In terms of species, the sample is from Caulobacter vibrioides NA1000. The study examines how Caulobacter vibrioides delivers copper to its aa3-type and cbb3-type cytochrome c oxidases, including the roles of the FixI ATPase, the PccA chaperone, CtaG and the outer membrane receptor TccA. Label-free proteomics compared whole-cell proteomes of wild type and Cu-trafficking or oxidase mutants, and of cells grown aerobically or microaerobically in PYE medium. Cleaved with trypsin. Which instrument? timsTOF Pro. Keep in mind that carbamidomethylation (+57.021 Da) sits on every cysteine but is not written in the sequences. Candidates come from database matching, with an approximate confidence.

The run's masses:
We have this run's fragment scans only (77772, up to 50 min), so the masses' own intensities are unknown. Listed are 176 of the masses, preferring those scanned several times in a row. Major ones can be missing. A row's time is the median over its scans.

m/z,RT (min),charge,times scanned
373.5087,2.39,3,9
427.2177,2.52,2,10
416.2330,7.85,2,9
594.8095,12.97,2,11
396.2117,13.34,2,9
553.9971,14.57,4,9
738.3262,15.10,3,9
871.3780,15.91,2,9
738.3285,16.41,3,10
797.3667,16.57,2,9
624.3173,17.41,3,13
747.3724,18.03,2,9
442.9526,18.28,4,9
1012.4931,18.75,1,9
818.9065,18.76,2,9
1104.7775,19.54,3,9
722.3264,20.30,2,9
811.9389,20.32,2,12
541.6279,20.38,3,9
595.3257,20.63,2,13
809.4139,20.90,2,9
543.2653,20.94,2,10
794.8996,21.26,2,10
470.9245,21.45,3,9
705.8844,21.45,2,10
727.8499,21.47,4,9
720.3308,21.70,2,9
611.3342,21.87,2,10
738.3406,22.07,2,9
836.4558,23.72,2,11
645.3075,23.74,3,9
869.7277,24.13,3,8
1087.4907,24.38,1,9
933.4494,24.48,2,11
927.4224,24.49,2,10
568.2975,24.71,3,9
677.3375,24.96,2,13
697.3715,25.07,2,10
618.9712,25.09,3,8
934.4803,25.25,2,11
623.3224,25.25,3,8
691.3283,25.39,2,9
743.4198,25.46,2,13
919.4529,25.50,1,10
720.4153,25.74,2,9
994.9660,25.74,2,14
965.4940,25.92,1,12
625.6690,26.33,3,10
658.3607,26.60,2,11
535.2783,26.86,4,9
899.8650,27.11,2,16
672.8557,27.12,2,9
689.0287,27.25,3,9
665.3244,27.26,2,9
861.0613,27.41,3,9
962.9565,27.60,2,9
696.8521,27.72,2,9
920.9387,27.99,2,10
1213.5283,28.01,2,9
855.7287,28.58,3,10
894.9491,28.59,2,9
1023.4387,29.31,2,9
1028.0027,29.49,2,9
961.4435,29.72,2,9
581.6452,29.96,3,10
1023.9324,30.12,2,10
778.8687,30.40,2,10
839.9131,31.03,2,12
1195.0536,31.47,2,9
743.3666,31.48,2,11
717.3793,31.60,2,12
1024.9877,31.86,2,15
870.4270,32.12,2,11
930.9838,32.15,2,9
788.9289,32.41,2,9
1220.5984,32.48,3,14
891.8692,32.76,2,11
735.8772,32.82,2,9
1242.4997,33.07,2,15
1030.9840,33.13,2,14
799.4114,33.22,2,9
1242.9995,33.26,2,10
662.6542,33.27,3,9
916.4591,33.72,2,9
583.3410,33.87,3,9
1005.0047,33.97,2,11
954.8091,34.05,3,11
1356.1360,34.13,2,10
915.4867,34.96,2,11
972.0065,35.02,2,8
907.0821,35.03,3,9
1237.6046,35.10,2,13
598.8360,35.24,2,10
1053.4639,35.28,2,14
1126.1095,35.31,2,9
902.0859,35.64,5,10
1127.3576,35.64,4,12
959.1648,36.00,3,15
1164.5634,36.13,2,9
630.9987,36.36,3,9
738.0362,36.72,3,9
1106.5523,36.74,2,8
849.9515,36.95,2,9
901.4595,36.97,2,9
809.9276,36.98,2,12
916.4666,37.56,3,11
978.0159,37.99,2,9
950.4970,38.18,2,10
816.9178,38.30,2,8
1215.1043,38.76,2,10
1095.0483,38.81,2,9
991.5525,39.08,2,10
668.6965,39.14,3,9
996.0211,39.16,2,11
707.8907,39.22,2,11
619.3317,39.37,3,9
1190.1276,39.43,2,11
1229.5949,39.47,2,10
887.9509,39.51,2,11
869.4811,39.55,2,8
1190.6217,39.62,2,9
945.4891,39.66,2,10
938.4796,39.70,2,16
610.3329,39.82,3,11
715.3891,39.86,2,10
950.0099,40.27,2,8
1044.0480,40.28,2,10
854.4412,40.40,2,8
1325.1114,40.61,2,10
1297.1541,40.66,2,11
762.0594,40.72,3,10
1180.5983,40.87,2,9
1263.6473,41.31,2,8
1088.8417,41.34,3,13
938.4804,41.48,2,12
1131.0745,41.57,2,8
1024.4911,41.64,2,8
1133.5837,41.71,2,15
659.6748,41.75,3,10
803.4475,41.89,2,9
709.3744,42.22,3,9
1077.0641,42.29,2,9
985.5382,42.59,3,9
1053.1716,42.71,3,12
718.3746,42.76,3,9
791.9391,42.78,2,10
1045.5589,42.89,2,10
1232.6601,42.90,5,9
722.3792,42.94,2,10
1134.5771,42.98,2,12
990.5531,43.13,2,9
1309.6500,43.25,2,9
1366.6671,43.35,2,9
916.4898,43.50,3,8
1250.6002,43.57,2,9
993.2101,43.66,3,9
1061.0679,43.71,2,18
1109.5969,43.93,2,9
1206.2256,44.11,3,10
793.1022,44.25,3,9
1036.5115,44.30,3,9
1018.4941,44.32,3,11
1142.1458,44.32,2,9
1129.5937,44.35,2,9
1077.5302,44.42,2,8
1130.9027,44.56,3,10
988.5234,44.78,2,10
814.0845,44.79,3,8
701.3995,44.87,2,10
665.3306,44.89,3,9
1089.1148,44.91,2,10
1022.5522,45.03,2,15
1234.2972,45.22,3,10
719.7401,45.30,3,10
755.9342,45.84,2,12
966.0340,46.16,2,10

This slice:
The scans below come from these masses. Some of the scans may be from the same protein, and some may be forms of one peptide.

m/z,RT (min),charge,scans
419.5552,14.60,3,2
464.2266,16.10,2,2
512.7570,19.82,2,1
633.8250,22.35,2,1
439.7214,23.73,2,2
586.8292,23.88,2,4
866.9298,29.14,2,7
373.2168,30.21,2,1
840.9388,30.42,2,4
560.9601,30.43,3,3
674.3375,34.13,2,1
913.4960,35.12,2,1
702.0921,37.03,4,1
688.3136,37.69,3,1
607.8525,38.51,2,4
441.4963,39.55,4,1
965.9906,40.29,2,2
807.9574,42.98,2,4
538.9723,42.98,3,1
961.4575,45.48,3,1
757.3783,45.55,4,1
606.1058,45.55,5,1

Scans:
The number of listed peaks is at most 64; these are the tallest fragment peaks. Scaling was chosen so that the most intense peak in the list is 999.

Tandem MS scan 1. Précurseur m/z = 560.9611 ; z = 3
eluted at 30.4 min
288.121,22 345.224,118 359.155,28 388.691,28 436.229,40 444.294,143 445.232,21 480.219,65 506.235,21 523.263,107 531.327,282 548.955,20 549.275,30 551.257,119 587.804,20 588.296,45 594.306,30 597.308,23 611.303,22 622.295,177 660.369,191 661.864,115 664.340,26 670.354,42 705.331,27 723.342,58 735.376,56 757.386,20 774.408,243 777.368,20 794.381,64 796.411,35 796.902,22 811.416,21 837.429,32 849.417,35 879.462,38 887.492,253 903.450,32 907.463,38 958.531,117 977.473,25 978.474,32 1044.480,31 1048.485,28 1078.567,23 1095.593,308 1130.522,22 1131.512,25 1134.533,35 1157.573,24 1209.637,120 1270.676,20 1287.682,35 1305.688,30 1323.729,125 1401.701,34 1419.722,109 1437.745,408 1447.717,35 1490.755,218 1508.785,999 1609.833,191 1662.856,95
Peak annotations: 345.224 y3 +AVR, 444.294 y4 +V, 531.327 y5 +S, 660.369 y6 +E, 774.408 y7 +N, 887.492 y8 +L, 958.531 y9 +A, 1095.593 y10 +H, 1209.637 y11 +N, 661.864 y12^2+ +L, 1437.745 y13 +D, 1508.785 y14 +A, 1609.833 y15 +T, 359.155 b4, 723.342 b7 +LNH, 794.381 b8 +A, 907.463 b9 +L, 757.386 y7-NH3, 1078.567 y10-NH3, 1305.688 y12-NH3, 796.411 y15-H2O^2+, 796.902 y15-NH3^2+, 705.331 b7-H2O, 388.691 b8-H2O^2+, 445.232 b9-H2O^2+, 288.121 internal-TAD, 436.229 internal-LNHA, 480.219 internal-DLNH
ID: ATADLNHALNESVAVR, 0.99
From: TonB-dependent receptor (CCNA_00028, A0A0H3C5S7)

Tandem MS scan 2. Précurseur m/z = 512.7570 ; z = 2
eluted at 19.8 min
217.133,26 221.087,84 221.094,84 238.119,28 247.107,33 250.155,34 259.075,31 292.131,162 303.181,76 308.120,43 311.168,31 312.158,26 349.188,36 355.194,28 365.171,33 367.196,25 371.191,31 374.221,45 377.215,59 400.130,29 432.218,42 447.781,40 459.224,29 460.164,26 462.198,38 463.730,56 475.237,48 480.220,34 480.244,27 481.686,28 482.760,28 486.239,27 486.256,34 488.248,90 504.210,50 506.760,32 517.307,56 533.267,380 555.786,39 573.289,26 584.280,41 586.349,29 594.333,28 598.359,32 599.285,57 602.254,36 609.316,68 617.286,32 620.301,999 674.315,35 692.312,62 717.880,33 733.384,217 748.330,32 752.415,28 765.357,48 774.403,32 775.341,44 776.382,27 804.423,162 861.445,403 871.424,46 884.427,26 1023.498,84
Peak annotations: 303.181 y3 +AGR, 432.218 y4 +E, 533.267 y5 +T, 620.301 y6 +S, 733.384 y7 +L, 367.196 y7^2+, 804.423 y8 +A, 861.445 y9 +G, 221.094 b2 +YG, 292.131 b3 +A
ID: YGALSTEAGR, 0.99
From: histidine kinase (CCNA_01755, A0A0H3CA83)

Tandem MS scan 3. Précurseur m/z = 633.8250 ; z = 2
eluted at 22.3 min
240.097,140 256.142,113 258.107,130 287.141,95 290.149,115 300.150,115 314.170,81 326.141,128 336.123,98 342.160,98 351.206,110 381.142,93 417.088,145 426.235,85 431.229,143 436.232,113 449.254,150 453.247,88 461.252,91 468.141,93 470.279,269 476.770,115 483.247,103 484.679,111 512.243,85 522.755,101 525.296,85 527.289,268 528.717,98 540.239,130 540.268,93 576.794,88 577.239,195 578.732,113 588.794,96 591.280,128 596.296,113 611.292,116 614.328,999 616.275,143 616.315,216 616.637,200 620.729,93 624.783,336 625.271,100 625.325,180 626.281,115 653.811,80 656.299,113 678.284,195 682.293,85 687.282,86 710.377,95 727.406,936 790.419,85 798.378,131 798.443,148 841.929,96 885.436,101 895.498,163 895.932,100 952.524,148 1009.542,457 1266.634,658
Peak annotations: 470.279 y4, 527.289 y5 +G, 614.328 y6 +S, 727.406 y7 +L, 798.443 y8 +A, 895.498 y9 +P, 952.524 y10 +G, 476.770 y10^2+, 1009.542 y11 +G, 258.107 b2 +EQ, 540.239 b6, 453.247 y4-NH3, 710.377 y7-NH3, 240.097 b2-H2O, 512.243 a6, 1266.634 parent, 426.235 internal-PALSG
ID: EQGGPALSGPPTR, 0.99
From: histidine kinase (CCNA_00665, A0A0H3C5B0)

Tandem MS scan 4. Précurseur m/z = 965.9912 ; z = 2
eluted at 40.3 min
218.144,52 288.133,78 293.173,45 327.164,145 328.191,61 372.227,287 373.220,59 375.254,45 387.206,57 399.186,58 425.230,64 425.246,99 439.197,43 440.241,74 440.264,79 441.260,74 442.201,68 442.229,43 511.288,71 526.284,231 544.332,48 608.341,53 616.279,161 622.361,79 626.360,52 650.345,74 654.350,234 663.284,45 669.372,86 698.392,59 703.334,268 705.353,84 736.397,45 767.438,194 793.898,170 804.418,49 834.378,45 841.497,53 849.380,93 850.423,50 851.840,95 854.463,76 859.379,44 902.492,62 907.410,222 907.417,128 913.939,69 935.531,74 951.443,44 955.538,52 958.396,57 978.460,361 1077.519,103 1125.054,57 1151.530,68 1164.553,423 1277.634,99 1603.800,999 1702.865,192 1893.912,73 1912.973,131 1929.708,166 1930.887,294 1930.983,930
Peak annotations: 372.227 y4, 703.334 y7 +DDT, 907.417 y9 +GF, 978.460 y10 +A, 1077.519 y11 +V, 1164.553 y12 +S, 1277.634 y13 +L, 1603.800 y16 +PTQ, 1702.865 y17 +V, 328.191 b3 +LDV, 425.246 b4 +P, 526.284 b5 +T, 654.350 b6 +Q, 767.438 b7 +L, 854.463 b8 +S, 793.898 y16-NH3^2+, 935.531 b9-H2O, 1930.983 parent
ID: LDVPTQLSVAGFDDTPGAK, 0.99
From: LacI-family transcriptional regulator (CCNA_02132, A0A0H3C9V7)

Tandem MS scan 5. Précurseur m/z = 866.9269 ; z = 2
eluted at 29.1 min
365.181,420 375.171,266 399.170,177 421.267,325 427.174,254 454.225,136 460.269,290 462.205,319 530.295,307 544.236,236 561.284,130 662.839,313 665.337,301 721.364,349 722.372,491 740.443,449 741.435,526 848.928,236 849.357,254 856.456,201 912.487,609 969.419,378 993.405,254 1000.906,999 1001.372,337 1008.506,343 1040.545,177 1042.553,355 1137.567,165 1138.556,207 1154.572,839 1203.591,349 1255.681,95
Peak annotations: 530.295 y5, 740.443 y7 +PL, 912.487 y9 +GD, 1040.545 y10 +Q, 1154.572 y11 +N, 721.364 y14^2+ +TSV, 1203.591 b12, 1137.567 y11-NH3, 375.171 b4-H2O, 462.205 b5-H2O
ID: GAYTSVNQGDPLANTPK, 0.90
From: TonB-dependent receptor (CCNA_00028, A0A0H3C5S7)

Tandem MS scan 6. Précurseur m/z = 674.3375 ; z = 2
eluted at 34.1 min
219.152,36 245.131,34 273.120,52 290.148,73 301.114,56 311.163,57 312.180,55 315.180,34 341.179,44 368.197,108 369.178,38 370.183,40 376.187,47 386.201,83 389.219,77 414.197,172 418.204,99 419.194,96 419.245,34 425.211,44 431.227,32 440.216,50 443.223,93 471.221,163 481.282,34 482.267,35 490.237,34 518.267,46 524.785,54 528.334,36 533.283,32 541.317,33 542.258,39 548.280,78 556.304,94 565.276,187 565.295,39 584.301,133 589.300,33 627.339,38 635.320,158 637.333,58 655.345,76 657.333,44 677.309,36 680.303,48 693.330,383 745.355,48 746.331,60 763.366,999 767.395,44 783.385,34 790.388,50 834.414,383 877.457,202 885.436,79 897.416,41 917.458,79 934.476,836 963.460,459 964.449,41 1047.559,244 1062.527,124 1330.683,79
Peak annotations: 418.204 y3 +NER, 565.276 y4 +F, 693.330 y5 +Q, 877.457 y7 +LA, 934.476 y8 +G, 1047.559 y9 +L, 301.114 b4, 414.197 b5 +L, 471.221 b6 +G, 584.301 b7 +L, 655.345 b8 +A, 783.385 b9 +Q, 917.458 y8-NH3, 637.333 b8-H2O, 273.120 a4, 386.201 a5, 443.223 a6
ID: GGGELGLAQFNER, 0.99
From: histidine kinase (CCNA_01755, A0A0H3CA83)

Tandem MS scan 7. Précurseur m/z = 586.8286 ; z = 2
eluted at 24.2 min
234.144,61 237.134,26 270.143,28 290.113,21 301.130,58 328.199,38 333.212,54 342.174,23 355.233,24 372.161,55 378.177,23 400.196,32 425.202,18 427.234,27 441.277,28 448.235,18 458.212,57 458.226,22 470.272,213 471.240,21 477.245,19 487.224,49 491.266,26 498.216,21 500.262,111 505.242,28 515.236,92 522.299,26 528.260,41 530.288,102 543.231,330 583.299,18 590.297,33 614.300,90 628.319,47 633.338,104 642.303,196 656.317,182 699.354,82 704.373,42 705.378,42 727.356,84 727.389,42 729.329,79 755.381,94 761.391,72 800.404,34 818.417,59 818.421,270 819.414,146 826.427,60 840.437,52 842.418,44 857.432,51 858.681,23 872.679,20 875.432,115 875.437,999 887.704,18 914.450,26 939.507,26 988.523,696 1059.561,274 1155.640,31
Peak annotations: 234.144 y2 +SK, 333.212 y3 +V, 470.272 y4 +H, 633.338 y5 +Y, 704.373 y6 +A, 761.391 y7 +G, 818.417 y8 +G, 875.437 y9 +G, 988.523 y10 +L, 1059.561 y11 +A, 530.288 y11^2+, 355.233 b4, 840.437 b9, 939.507 b10 +V, 800.404 y8-H2O, 857.432 y9-H2O, 522.299 b7-H2O, 237.134 internal-HV, 301.130 internal-YH, 400.196 internal-YHV
ID: IALGGGAYHVSK, 0.99
From: TonB-dependent receptor (CCNA_00028, A0A0H3C5S7)

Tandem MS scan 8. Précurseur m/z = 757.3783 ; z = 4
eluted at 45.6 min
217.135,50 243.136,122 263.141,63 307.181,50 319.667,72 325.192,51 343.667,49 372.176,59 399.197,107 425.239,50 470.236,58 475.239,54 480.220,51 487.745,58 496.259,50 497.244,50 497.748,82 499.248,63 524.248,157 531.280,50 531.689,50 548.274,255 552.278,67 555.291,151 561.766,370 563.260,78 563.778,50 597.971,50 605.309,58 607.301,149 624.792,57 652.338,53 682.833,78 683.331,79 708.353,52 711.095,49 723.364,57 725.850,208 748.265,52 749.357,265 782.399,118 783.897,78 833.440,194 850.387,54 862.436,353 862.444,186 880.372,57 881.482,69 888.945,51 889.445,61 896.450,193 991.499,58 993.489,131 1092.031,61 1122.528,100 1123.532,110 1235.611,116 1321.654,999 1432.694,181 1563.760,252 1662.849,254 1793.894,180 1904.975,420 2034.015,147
Peak annotations: 399.197 y3 +HDK, 470.236 y4 +A, 607.301 y5 +H, 555.291 y9^2+, 1321.654 y11 +PD, 725.850 y12^2+ +E, 782.399 y13^2+ +I, 1662.849 y14 +V, 896.450 y15^2+ +E, 597.971 y15^3+, 1904.975 y16 +L, 2034.015 y17 +E, 524.248 b5, 749.357 b7 +PQ, 862.444 b8 +L, 993.489 b9 +M, 497.244 b9^2+, 1122.528 b10 +E, 561.766 b10^2+, 1235.611 b11 +L, 682.833 b12^2+ +E, 1432.694 y12-H2O, 723.364 b13-H2O^2+, 243.136 internal-EL, 372.176 internal-ELE, 683.331 b12^2+ 13C, 1123.532 b10 13C
ID: GLDHTPQLMELEVIEPDLFLEHAHDK, 0.99
From: ATP-grasp domain protein (CCNA_03848, A0A0H3CDC5)

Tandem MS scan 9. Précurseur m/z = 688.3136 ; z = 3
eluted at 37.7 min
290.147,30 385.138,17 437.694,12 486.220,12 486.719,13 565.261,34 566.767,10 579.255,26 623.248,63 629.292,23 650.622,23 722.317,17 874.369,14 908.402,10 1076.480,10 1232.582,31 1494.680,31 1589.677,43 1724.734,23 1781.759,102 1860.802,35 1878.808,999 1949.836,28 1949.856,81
Peak annotations: 290.147 y2 +DR, 623.248 y5 +SMD, 722.317 y6 +V, 908.402 y7 +W, 1076.480 y9 +AP, 1232.582 y10 +R, 1494.680 y12 +FD, 1724.734 y14 +DD, 1781.759 y15 +G, 1878.808 y16 +P, 1949.836 y17 +A, 650.622 y17^3+, 1860.802 y16-H2O, 385.138 internal-PGDD
ID: IAPGDDFDRAPWVSMDDR, 0.99
From: LacI-family transcriptional regulator (CCNA_02132, A0A0H3C9V7)

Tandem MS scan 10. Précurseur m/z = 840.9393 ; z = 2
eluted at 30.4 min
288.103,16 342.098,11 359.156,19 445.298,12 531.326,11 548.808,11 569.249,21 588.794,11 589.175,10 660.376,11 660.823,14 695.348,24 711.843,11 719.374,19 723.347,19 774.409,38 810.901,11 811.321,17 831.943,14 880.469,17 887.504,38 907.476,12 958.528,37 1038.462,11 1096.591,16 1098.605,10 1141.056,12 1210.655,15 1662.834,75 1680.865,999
The same neutral mass as scan 1, in a different charge state and at about the same time. Shared peaks include scan 1's b4, b7, b9, y5, y6, y7, y8 and y9.
Peak annotations: 531.326 y5, 660.376 y6 +E, 774.409 y7 +N, 887.504 y8 +L, 958.528 y9 +A, 719.374 y13^2+, 359.156 b4, 723.347 b7 +LNH, 907.476 b9 +AL, 569.249 b6-NH3, 695.348 b14-H2O^2+, 831.943 parent-H2O^2+, 1680.865 parent
ID: ATADLNHALNESVAVR, 0.90
From: TonB-dependent receptor (CCNA_00028, A0A0H3C5S7)

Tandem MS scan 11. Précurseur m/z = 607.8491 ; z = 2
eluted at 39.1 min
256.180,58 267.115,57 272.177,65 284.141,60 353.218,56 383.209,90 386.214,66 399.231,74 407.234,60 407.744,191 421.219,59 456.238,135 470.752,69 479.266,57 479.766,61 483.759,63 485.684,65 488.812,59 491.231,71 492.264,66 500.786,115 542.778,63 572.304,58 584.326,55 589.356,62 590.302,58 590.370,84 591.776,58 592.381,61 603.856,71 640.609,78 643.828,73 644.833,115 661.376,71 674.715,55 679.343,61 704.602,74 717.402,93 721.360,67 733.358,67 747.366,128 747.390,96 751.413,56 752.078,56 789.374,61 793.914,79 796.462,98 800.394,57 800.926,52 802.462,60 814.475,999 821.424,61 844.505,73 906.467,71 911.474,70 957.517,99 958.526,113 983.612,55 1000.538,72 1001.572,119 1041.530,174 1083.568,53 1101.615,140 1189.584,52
Peak annotations: 589.356 y5, 814.475 y7 +PQ, 407.744 y7^2+, 1000.538 y8 +W, 500.786 y8^2+, 1101.615 y9 +T, 796.462 y7-H2O, 399.231 y7-NH3^2+, 492.264 y8-NH3^2+, 383.209 b3-H2O
ID: ITWPQLTTVR, 0.90
From: LacI-family transcriptional regulator (CCNA_02132, A0A0H3C9V7)

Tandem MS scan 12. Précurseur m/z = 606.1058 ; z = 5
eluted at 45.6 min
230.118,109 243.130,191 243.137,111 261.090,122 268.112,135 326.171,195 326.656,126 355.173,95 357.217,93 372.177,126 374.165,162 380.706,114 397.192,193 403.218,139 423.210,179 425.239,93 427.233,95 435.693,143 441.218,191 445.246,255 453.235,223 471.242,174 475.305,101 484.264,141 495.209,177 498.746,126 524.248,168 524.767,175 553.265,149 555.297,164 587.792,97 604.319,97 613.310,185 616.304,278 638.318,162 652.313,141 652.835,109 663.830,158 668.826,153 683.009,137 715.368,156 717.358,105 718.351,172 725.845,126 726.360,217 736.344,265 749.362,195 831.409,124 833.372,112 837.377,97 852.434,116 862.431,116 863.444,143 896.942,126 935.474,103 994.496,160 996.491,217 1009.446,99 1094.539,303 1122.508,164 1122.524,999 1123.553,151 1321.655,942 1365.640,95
The same neutral mass as scan 8, at another charge and at about the same time. Shared peaks include scan 8's b5, b7, b8, b10, y9^2+, y11 and y12^2+.
Peak annotations: 736.344 y6, 996.491 y8 +FL, 498.746 y8^2+, 555.297 y9^2+ +L, 1321.655 y11 +PD, 441.218 y11^3+, 725.845 y12^2+ +E, 524.248 b5, 749.362 b7 +PQ, 862.431 b8 +L, 1122.524 b10 +ME, 831.409 y7-H2O, 652.313 y11-H2O^2+, 423.210 b8-NH3^2+, 326.171 internal-PDL, 372.177 internal-ELE, 471.242 internal-ELEV, 715.368 internal-PDLFLE
ID: GLDHTPQLMELEVIEPDLFLEHAHDK, 0.90
From: ATP-grasp domain protein (CCNA_03848, A0A0H3CDC5)

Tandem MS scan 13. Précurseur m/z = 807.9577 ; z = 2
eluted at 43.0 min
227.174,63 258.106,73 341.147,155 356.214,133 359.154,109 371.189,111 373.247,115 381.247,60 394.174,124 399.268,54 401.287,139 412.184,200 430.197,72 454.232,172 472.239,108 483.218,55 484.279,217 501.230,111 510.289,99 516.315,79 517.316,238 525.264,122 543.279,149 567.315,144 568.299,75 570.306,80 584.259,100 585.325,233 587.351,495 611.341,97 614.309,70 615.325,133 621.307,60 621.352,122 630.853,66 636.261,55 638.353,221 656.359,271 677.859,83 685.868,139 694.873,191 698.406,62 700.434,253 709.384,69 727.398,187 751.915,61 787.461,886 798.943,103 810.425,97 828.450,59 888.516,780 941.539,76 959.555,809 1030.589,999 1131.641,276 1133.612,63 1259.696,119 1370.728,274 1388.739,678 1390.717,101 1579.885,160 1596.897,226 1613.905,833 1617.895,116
Peak annotations: 401.287 y3 +ILR, 516.315 y4 +D, 587.351 y5 +A, 700.434 y6 +L, 787.461 y7 +S, 888.516 y8 +T, 959.555 y9 +A, 1030.589 y10 +A, 1131.641 y11 +T, 1259.696 y12 +Q, 1388.739 y13 +E, 694.873 y13^2+, 227.174 b2 +II, 356.214 b3 +E, 484.279 b4 +Q, 585.325 b5 +T, 656.359 b6 +A, 727.398 b7 +A, 828.450 b8 +T, 941.539 y9-H2O, 621.352 y12-H2O^2+, 1370.728 y13-H2O, 685.868 y13-H2O^2+, 567.315 b5-H2O, 568.299 b5-NH3, 638.353 b6-H2O, 709.384 b7-H2O, 798.943 parent-H2O^2+, 341.147 internal-EQT-H2O, 359.154 internal-EQT, 430.197 internal-EQTA, 472.239 internal-IEQT
ID: IIEQTAATSLADILR, 0.99
From: TonB-dependent receptor (CCNA_00028, A0A0H3C5S7)

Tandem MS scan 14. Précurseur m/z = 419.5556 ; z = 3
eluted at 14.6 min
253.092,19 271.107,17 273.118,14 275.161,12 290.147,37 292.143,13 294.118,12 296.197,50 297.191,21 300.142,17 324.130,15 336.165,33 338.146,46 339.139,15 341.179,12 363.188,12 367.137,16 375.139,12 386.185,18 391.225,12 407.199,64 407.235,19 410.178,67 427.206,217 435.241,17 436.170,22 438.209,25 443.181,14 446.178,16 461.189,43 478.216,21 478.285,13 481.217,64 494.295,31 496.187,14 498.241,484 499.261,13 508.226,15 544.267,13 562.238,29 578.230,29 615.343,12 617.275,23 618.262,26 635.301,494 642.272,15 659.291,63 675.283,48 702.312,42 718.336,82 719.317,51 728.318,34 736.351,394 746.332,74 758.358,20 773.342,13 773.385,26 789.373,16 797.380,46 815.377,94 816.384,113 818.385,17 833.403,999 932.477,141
Peak annotations: 290.147 y2 +DR, 427.206 y3 +H, 498.241 y4 +A, 635.301 y5 +H, 736.351 y6 +T, 833.403 y7 +P, 932.477 y8 +V, 273.118 y2-NH3, 410.178 y3-NH3, 481.217 y4-NH3, 718.336 y6-H2O, 719.317 y6-NH3, 816.384 y7-NH3, 253.092 internal-HD, 296.197 internal-PVV, 324.130 internal-AHD, 336.165 internal-PTH, 461.189 internal-HAHD, 494.295 internal-PVVPT, 544.267 internal-PTHAH, 659.291 internal-PTHAHD
ID: GAPVVPTHAHDR, 0.99
From: ATP-grasp domain protein (CCNA_03848, A0A0H3CDC5)

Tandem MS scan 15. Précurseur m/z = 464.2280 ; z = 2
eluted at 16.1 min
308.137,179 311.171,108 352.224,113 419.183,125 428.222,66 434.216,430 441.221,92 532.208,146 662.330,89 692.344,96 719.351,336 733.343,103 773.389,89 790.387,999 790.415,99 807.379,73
Peak annotations: 434.216 y3 +MQR, 662.330 y5 +LD, 719.351 y6 +G, 790.387 y7 +A, 532.208 y4-NH3
ID: HAGLDMQR, 0.99
From: histidine kinase (CCNA_01755, A0A0H3CA83)

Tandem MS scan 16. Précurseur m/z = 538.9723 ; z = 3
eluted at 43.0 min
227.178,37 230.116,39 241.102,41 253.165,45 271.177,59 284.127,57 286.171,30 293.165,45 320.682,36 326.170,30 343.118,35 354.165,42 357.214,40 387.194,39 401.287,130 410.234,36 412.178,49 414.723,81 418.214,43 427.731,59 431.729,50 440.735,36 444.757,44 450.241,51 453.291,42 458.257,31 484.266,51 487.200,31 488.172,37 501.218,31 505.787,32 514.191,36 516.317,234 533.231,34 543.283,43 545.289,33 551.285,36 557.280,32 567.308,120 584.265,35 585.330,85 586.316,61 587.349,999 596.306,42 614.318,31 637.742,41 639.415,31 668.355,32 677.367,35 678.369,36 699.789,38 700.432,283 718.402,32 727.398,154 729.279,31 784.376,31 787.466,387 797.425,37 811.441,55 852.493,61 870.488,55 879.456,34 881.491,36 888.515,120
Same neutral mass as scan 13, in a different charge state and at about the same time. Recurring here: that scan's b5, b7, y3, y4, y5, y6, y7 and y8.
Peak annotations: 401.287 y3 +ILR, 516.317 y4 +D, 587.349 y5 +A, 700.432 y6 +L, 787.466 y7 +S, 888.515 y8 +T, 444.757 y8^2+, 227.178 b2 +II, 585.330 b5 +EQT, 727.398 b7 +AA, 271.177 y2-NH3, 870.488 y8-H2O, 567.308 b5-H2O, 230.116 internal-QT
ID: IIEQTAATSLADILR, 0.99
From: TonB-dependent receptor (CCNA_00028, A0A0H3C5S7)

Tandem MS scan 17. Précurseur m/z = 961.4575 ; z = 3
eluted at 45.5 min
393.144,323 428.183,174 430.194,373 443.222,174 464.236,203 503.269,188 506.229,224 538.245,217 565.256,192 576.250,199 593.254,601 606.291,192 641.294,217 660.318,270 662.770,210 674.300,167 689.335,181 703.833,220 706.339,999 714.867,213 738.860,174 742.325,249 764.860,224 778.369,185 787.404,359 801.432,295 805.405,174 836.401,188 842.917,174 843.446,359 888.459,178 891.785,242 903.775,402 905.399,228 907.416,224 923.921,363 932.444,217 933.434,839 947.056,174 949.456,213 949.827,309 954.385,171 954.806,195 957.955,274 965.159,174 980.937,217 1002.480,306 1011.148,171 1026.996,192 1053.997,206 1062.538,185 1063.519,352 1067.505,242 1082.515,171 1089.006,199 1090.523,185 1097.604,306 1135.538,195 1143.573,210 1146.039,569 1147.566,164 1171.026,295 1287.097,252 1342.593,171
Peak annotations: 464.236 y3 +WMK, 778.369 y5 +QW, 1062.538 y8 +VQG, 1089.006 y20^2+, 932.444 y25^3+, 430.194 b4, 593.254 b5 +Y, 706.339 b6 +I, 805.405 b7 +V, 787.404 b7-H2O, 888.459 b8-H2O, 1002.480 b9-H2O, 565.256 a5
ID: SLNDYIVTNPGDGGAAQFVQGQWWMK, 0.90
From: TonB-dependent receptor (CCNA_00028, A0A0H3C5S7)

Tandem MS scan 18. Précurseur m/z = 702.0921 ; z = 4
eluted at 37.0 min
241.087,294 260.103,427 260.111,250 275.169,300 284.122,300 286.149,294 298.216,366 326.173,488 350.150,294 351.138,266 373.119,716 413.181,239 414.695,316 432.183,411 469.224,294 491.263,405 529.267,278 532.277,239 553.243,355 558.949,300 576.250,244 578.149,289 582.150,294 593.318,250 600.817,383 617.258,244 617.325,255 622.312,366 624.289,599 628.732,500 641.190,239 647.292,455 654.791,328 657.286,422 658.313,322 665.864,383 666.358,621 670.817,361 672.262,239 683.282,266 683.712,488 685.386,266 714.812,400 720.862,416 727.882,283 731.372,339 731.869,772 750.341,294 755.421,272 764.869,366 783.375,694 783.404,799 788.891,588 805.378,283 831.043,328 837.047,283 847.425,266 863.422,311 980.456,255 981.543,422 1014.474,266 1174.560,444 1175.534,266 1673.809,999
Peak annotations: 981.543 y8, 617.325 y10^2+ +HD, 731.372 y12^2+ +MP, 788.891 y13^2+ +D, 1673.809 y14 +P, 1174.560 y20^2+, 783.375 y20^3+, 298.216 b3 +VVV, 783.404 b7, 326.173 internal-PDI, 350.150 internal-PHD, 373.119 internal-CPD
ID: VVVCPDIYADPDMPHDAYRPTFVK, 0.90
From: histidine kinase (CCNA_00665, A0A0H3C5B0)

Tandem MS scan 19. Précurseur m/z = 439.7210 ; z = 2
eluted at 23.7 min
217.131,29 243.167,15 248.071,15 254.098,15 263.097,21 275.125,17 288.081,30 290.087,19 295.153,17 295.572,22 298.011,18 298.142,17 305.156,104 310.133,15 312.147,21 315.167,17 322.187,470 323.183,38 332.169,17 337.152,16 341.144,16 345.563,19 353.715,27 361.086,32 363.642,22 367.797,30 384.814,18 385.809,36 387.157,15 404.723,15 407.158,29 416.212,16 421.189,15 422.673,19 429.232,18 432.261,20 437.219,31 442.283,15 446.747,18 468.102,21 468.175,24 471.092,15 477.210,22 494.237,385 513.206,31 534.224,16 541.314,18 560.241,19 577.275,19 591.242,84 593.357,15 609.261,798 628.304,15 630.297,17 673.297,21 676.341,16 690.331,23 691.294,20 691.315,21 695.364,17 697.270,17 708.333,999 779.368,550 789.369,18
Peak annotations: 322.187 y2 +FR, 437.219 y3 +D, 494.237 y4 +G, 609.261 y5 +D, 708.333 y6 +V, 779.368 y7 +A, 305.156 y2-NH3, 477.210 y4-NH3, 690.331 y6-H2O, 288.081 internal-DGD
ID: VAVDGDFR, 0.99
From: ATP-grasp domain protein (CCNA_03848, A0A0H3CDC5)

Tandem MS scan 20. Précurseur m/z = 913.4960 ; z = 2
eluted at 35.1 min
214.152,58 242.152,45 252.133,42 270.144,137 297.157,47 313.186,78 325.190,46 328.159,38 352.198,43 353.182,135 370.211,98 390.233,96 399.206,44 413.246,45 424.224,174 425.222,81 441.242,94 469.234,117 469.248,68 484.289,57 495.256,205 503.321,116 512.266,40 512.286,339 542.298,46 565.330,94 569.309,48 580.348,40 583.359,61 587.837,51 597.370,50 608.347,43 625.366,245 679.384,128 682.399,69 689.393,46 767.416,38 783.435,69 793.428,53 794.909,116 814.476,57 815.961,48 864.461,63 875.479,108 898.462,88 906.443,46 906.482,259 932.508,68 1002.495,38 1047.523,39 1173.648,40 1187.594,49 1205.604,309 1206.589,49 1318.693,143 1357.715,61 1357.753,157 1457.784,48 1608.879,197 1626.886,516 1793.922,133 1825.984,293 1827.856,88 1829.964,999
Peak annotations: 793.428 y7, 864.461 y8 +A, 1173.648 y11 +PVI, 1357.753 y13 +PS, 679.384 y13^2+, 1626.886 y16 +PAT, 297.157 b3 +AQP, 469.234 b5 +AT, 1608.879 y16-H2O, 1825.984 parent
ID: AQPATPSPVIAPVSTAYR, 0.90
From: Major facilitator superfamily transporter (CCNA_02570, A0A0H3CAV4)

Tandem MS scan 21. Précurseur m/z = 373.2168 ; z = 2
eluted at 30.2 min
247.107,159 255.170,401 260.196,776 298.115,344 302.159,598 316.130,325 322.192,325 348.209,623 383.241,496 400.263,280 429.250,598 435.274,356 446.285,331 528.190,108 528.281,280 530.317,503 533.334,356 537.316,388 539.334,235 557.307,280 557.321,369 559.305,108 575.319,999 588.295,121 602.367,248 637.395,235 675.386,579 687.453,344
Peak annotations: none
ID: unidentified

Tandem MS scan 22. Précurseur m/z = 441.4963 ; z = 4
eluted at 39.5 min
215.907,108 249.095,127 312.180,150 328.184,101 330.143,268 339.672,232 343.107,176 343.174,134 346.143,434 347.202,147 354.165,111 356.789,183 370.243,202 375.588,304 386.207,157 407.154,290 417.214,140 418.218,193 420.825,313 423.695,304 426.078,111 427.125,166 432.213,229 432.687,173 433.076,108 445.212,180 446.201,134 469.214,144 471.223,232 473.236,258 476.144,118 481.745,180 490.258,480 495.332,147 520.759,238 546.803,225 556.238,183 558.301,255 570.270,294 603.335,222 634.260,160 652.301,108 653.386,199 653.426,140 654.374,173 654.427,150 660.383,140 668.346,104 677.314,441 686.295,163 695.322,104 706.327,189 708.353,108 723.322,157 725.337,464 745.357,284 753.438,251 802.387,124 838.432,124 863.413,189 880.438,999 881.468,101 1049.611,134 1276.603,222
Peak annotations: 312.180 y2 +HR, 556.238 y4 +DE, 880.438 y7 +PAR, 490.258 y8^2+ +V, 546.803 y9^2+ +L, 603.335 y10^2+ +L, 346.143 b3 +MVD, 445.212 b4 +V, 558.301 b5 +L, 695.322 y5-NH3, 863.413 y7-NH3, 432.213 y7-NH3^2+, 481.745 y8-NH3^2+, 417.214 a4, 343.174 internal-ARD, 706.327 internal-PARDEH
ID: MVDVLLLVPARDEHR, 0.99
From: ATP-grasp domain protein (CCNA_03848, A0A0H3CDC5)

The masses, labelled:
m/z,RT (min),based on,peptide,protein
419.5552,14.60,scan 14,GAPVVPTHAHDR,ATP-grasp domain protein (A0A0H3CDC5)
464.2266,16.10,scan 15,HAGLDMQR,histidine kinase (A0A0H3CA83)
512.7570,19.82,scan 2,YGALSTEAGR,histidine kinase (A0A0H3CA83)
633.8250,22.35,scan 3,EQGGPALSGPPTR,histidine kinase (A0A0H3C5B0)
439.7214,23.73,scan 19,VAVDGDFR,ATP-grasp domain protein (A0A0H3CDC5)
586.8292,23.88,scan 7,IALGGGAYHVSK,TonB-dependent receptor (A0A0H3C5S7)
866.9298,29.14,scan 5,GAYTSVNQGDPLANTPK,TonB-dependent receptor (A0A0H3C5S7)
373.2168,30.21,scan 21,unknown,-
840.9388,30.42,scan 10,ATADLNHALNESVAVR,TonB-dependent receptor (A0A0H3C5S7)
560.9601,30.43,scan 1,ATADLNHALNESVAVR,TonB-dependent receptor (A0A0H3C5S7)
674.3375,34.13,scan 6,GGGELGLAQFNER,histidine kinase (A0A0H3CA83)
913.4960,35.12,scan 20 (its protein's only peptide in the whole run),AQPATPSPVIAPVSTAYR,Major facilitator superfamily transporter (A0A0H3CAV4) (rests on one peptide)
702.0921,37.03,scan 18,VVVCPDIYADPDMPHDAYRPTFVK,histidine kinase (A0A0H3C5B0)
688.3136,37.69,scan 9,IAPGDDFDRAPWVSMDDR,LacI-family transcriptional regulator (A0A0H3C9V7)
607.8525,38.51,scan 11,ITWPQLTTVR,LacI-family transcriptional regulator (A0A0H3C9V7)
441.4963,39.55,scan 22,MVDVLLLVPARDEHR,ATP-grasp domain protein (A0A0H3CDC5)
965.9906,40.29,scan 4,LDVPTQLSVAGFDDTPGAK,LacI-family transcriptional regulator (A0A0H3C9V7)
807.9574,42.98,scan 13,IIEQTAATSLADILR,TonB-dependent receptor (A0A0H3C5S7)
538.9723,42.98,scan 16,IIEQTAATSLADILR,TonB-dependent receptor (A0A0H3C5S7)
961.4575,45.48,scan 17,SLNDYIVTNPGDGGAAQFVQGQWWMK,TonB-dependent receptor (A0A0H3C5S7)
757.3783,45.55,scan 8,GLDHTPQLMELEVIEPDLFLEHAHDK,ATP-grasp domain protein (A0A0H3CDC5)
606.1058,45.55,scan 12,GLDHTPQLMELEVIEPDLFLEHAHDK,ATP-grasp domain protein (A0A0H3CDC5)

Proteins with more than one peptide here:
- Scans 1, 5, 7, 10, 13, 16 and 17: 5 peptides of TonB-dependent receptor (CCNA_00028, A0A0H3C5S7). These scans cover residues 91-105, 204-219, 335-360, 655-671 and 686-697 of its 773 residues.
- Scans 2, 6 and 15: 3 peptides of histidine kinase (CCNA_01755, A0A0H3CA83). These scans cover residues 220-227, 389-401 and 468-477 of its 550 residues.
- Scans 3 and 18: 2 peptides of histidine kinase (CCNA_00665, A0A0H3C5B0). These scans cover residues 96-119 and 324-336 of its 381 residues.
- Scans 4, 9 and 11: 3 peptides of LacI-family transcriptional regulator (CCNA_02132, A0A0H3C9V7). These scans cover residues 148-165 and 265-293 of its 339 residues.
- Scans 8, 12, 14, 19 and 22: 4 peptides of ATP-grasp domain protein (CCNA_03848, A0A0H3CDC5). These scans cover residues 1-15, 107-118, 197-204 and 247-272 of its 285 residues.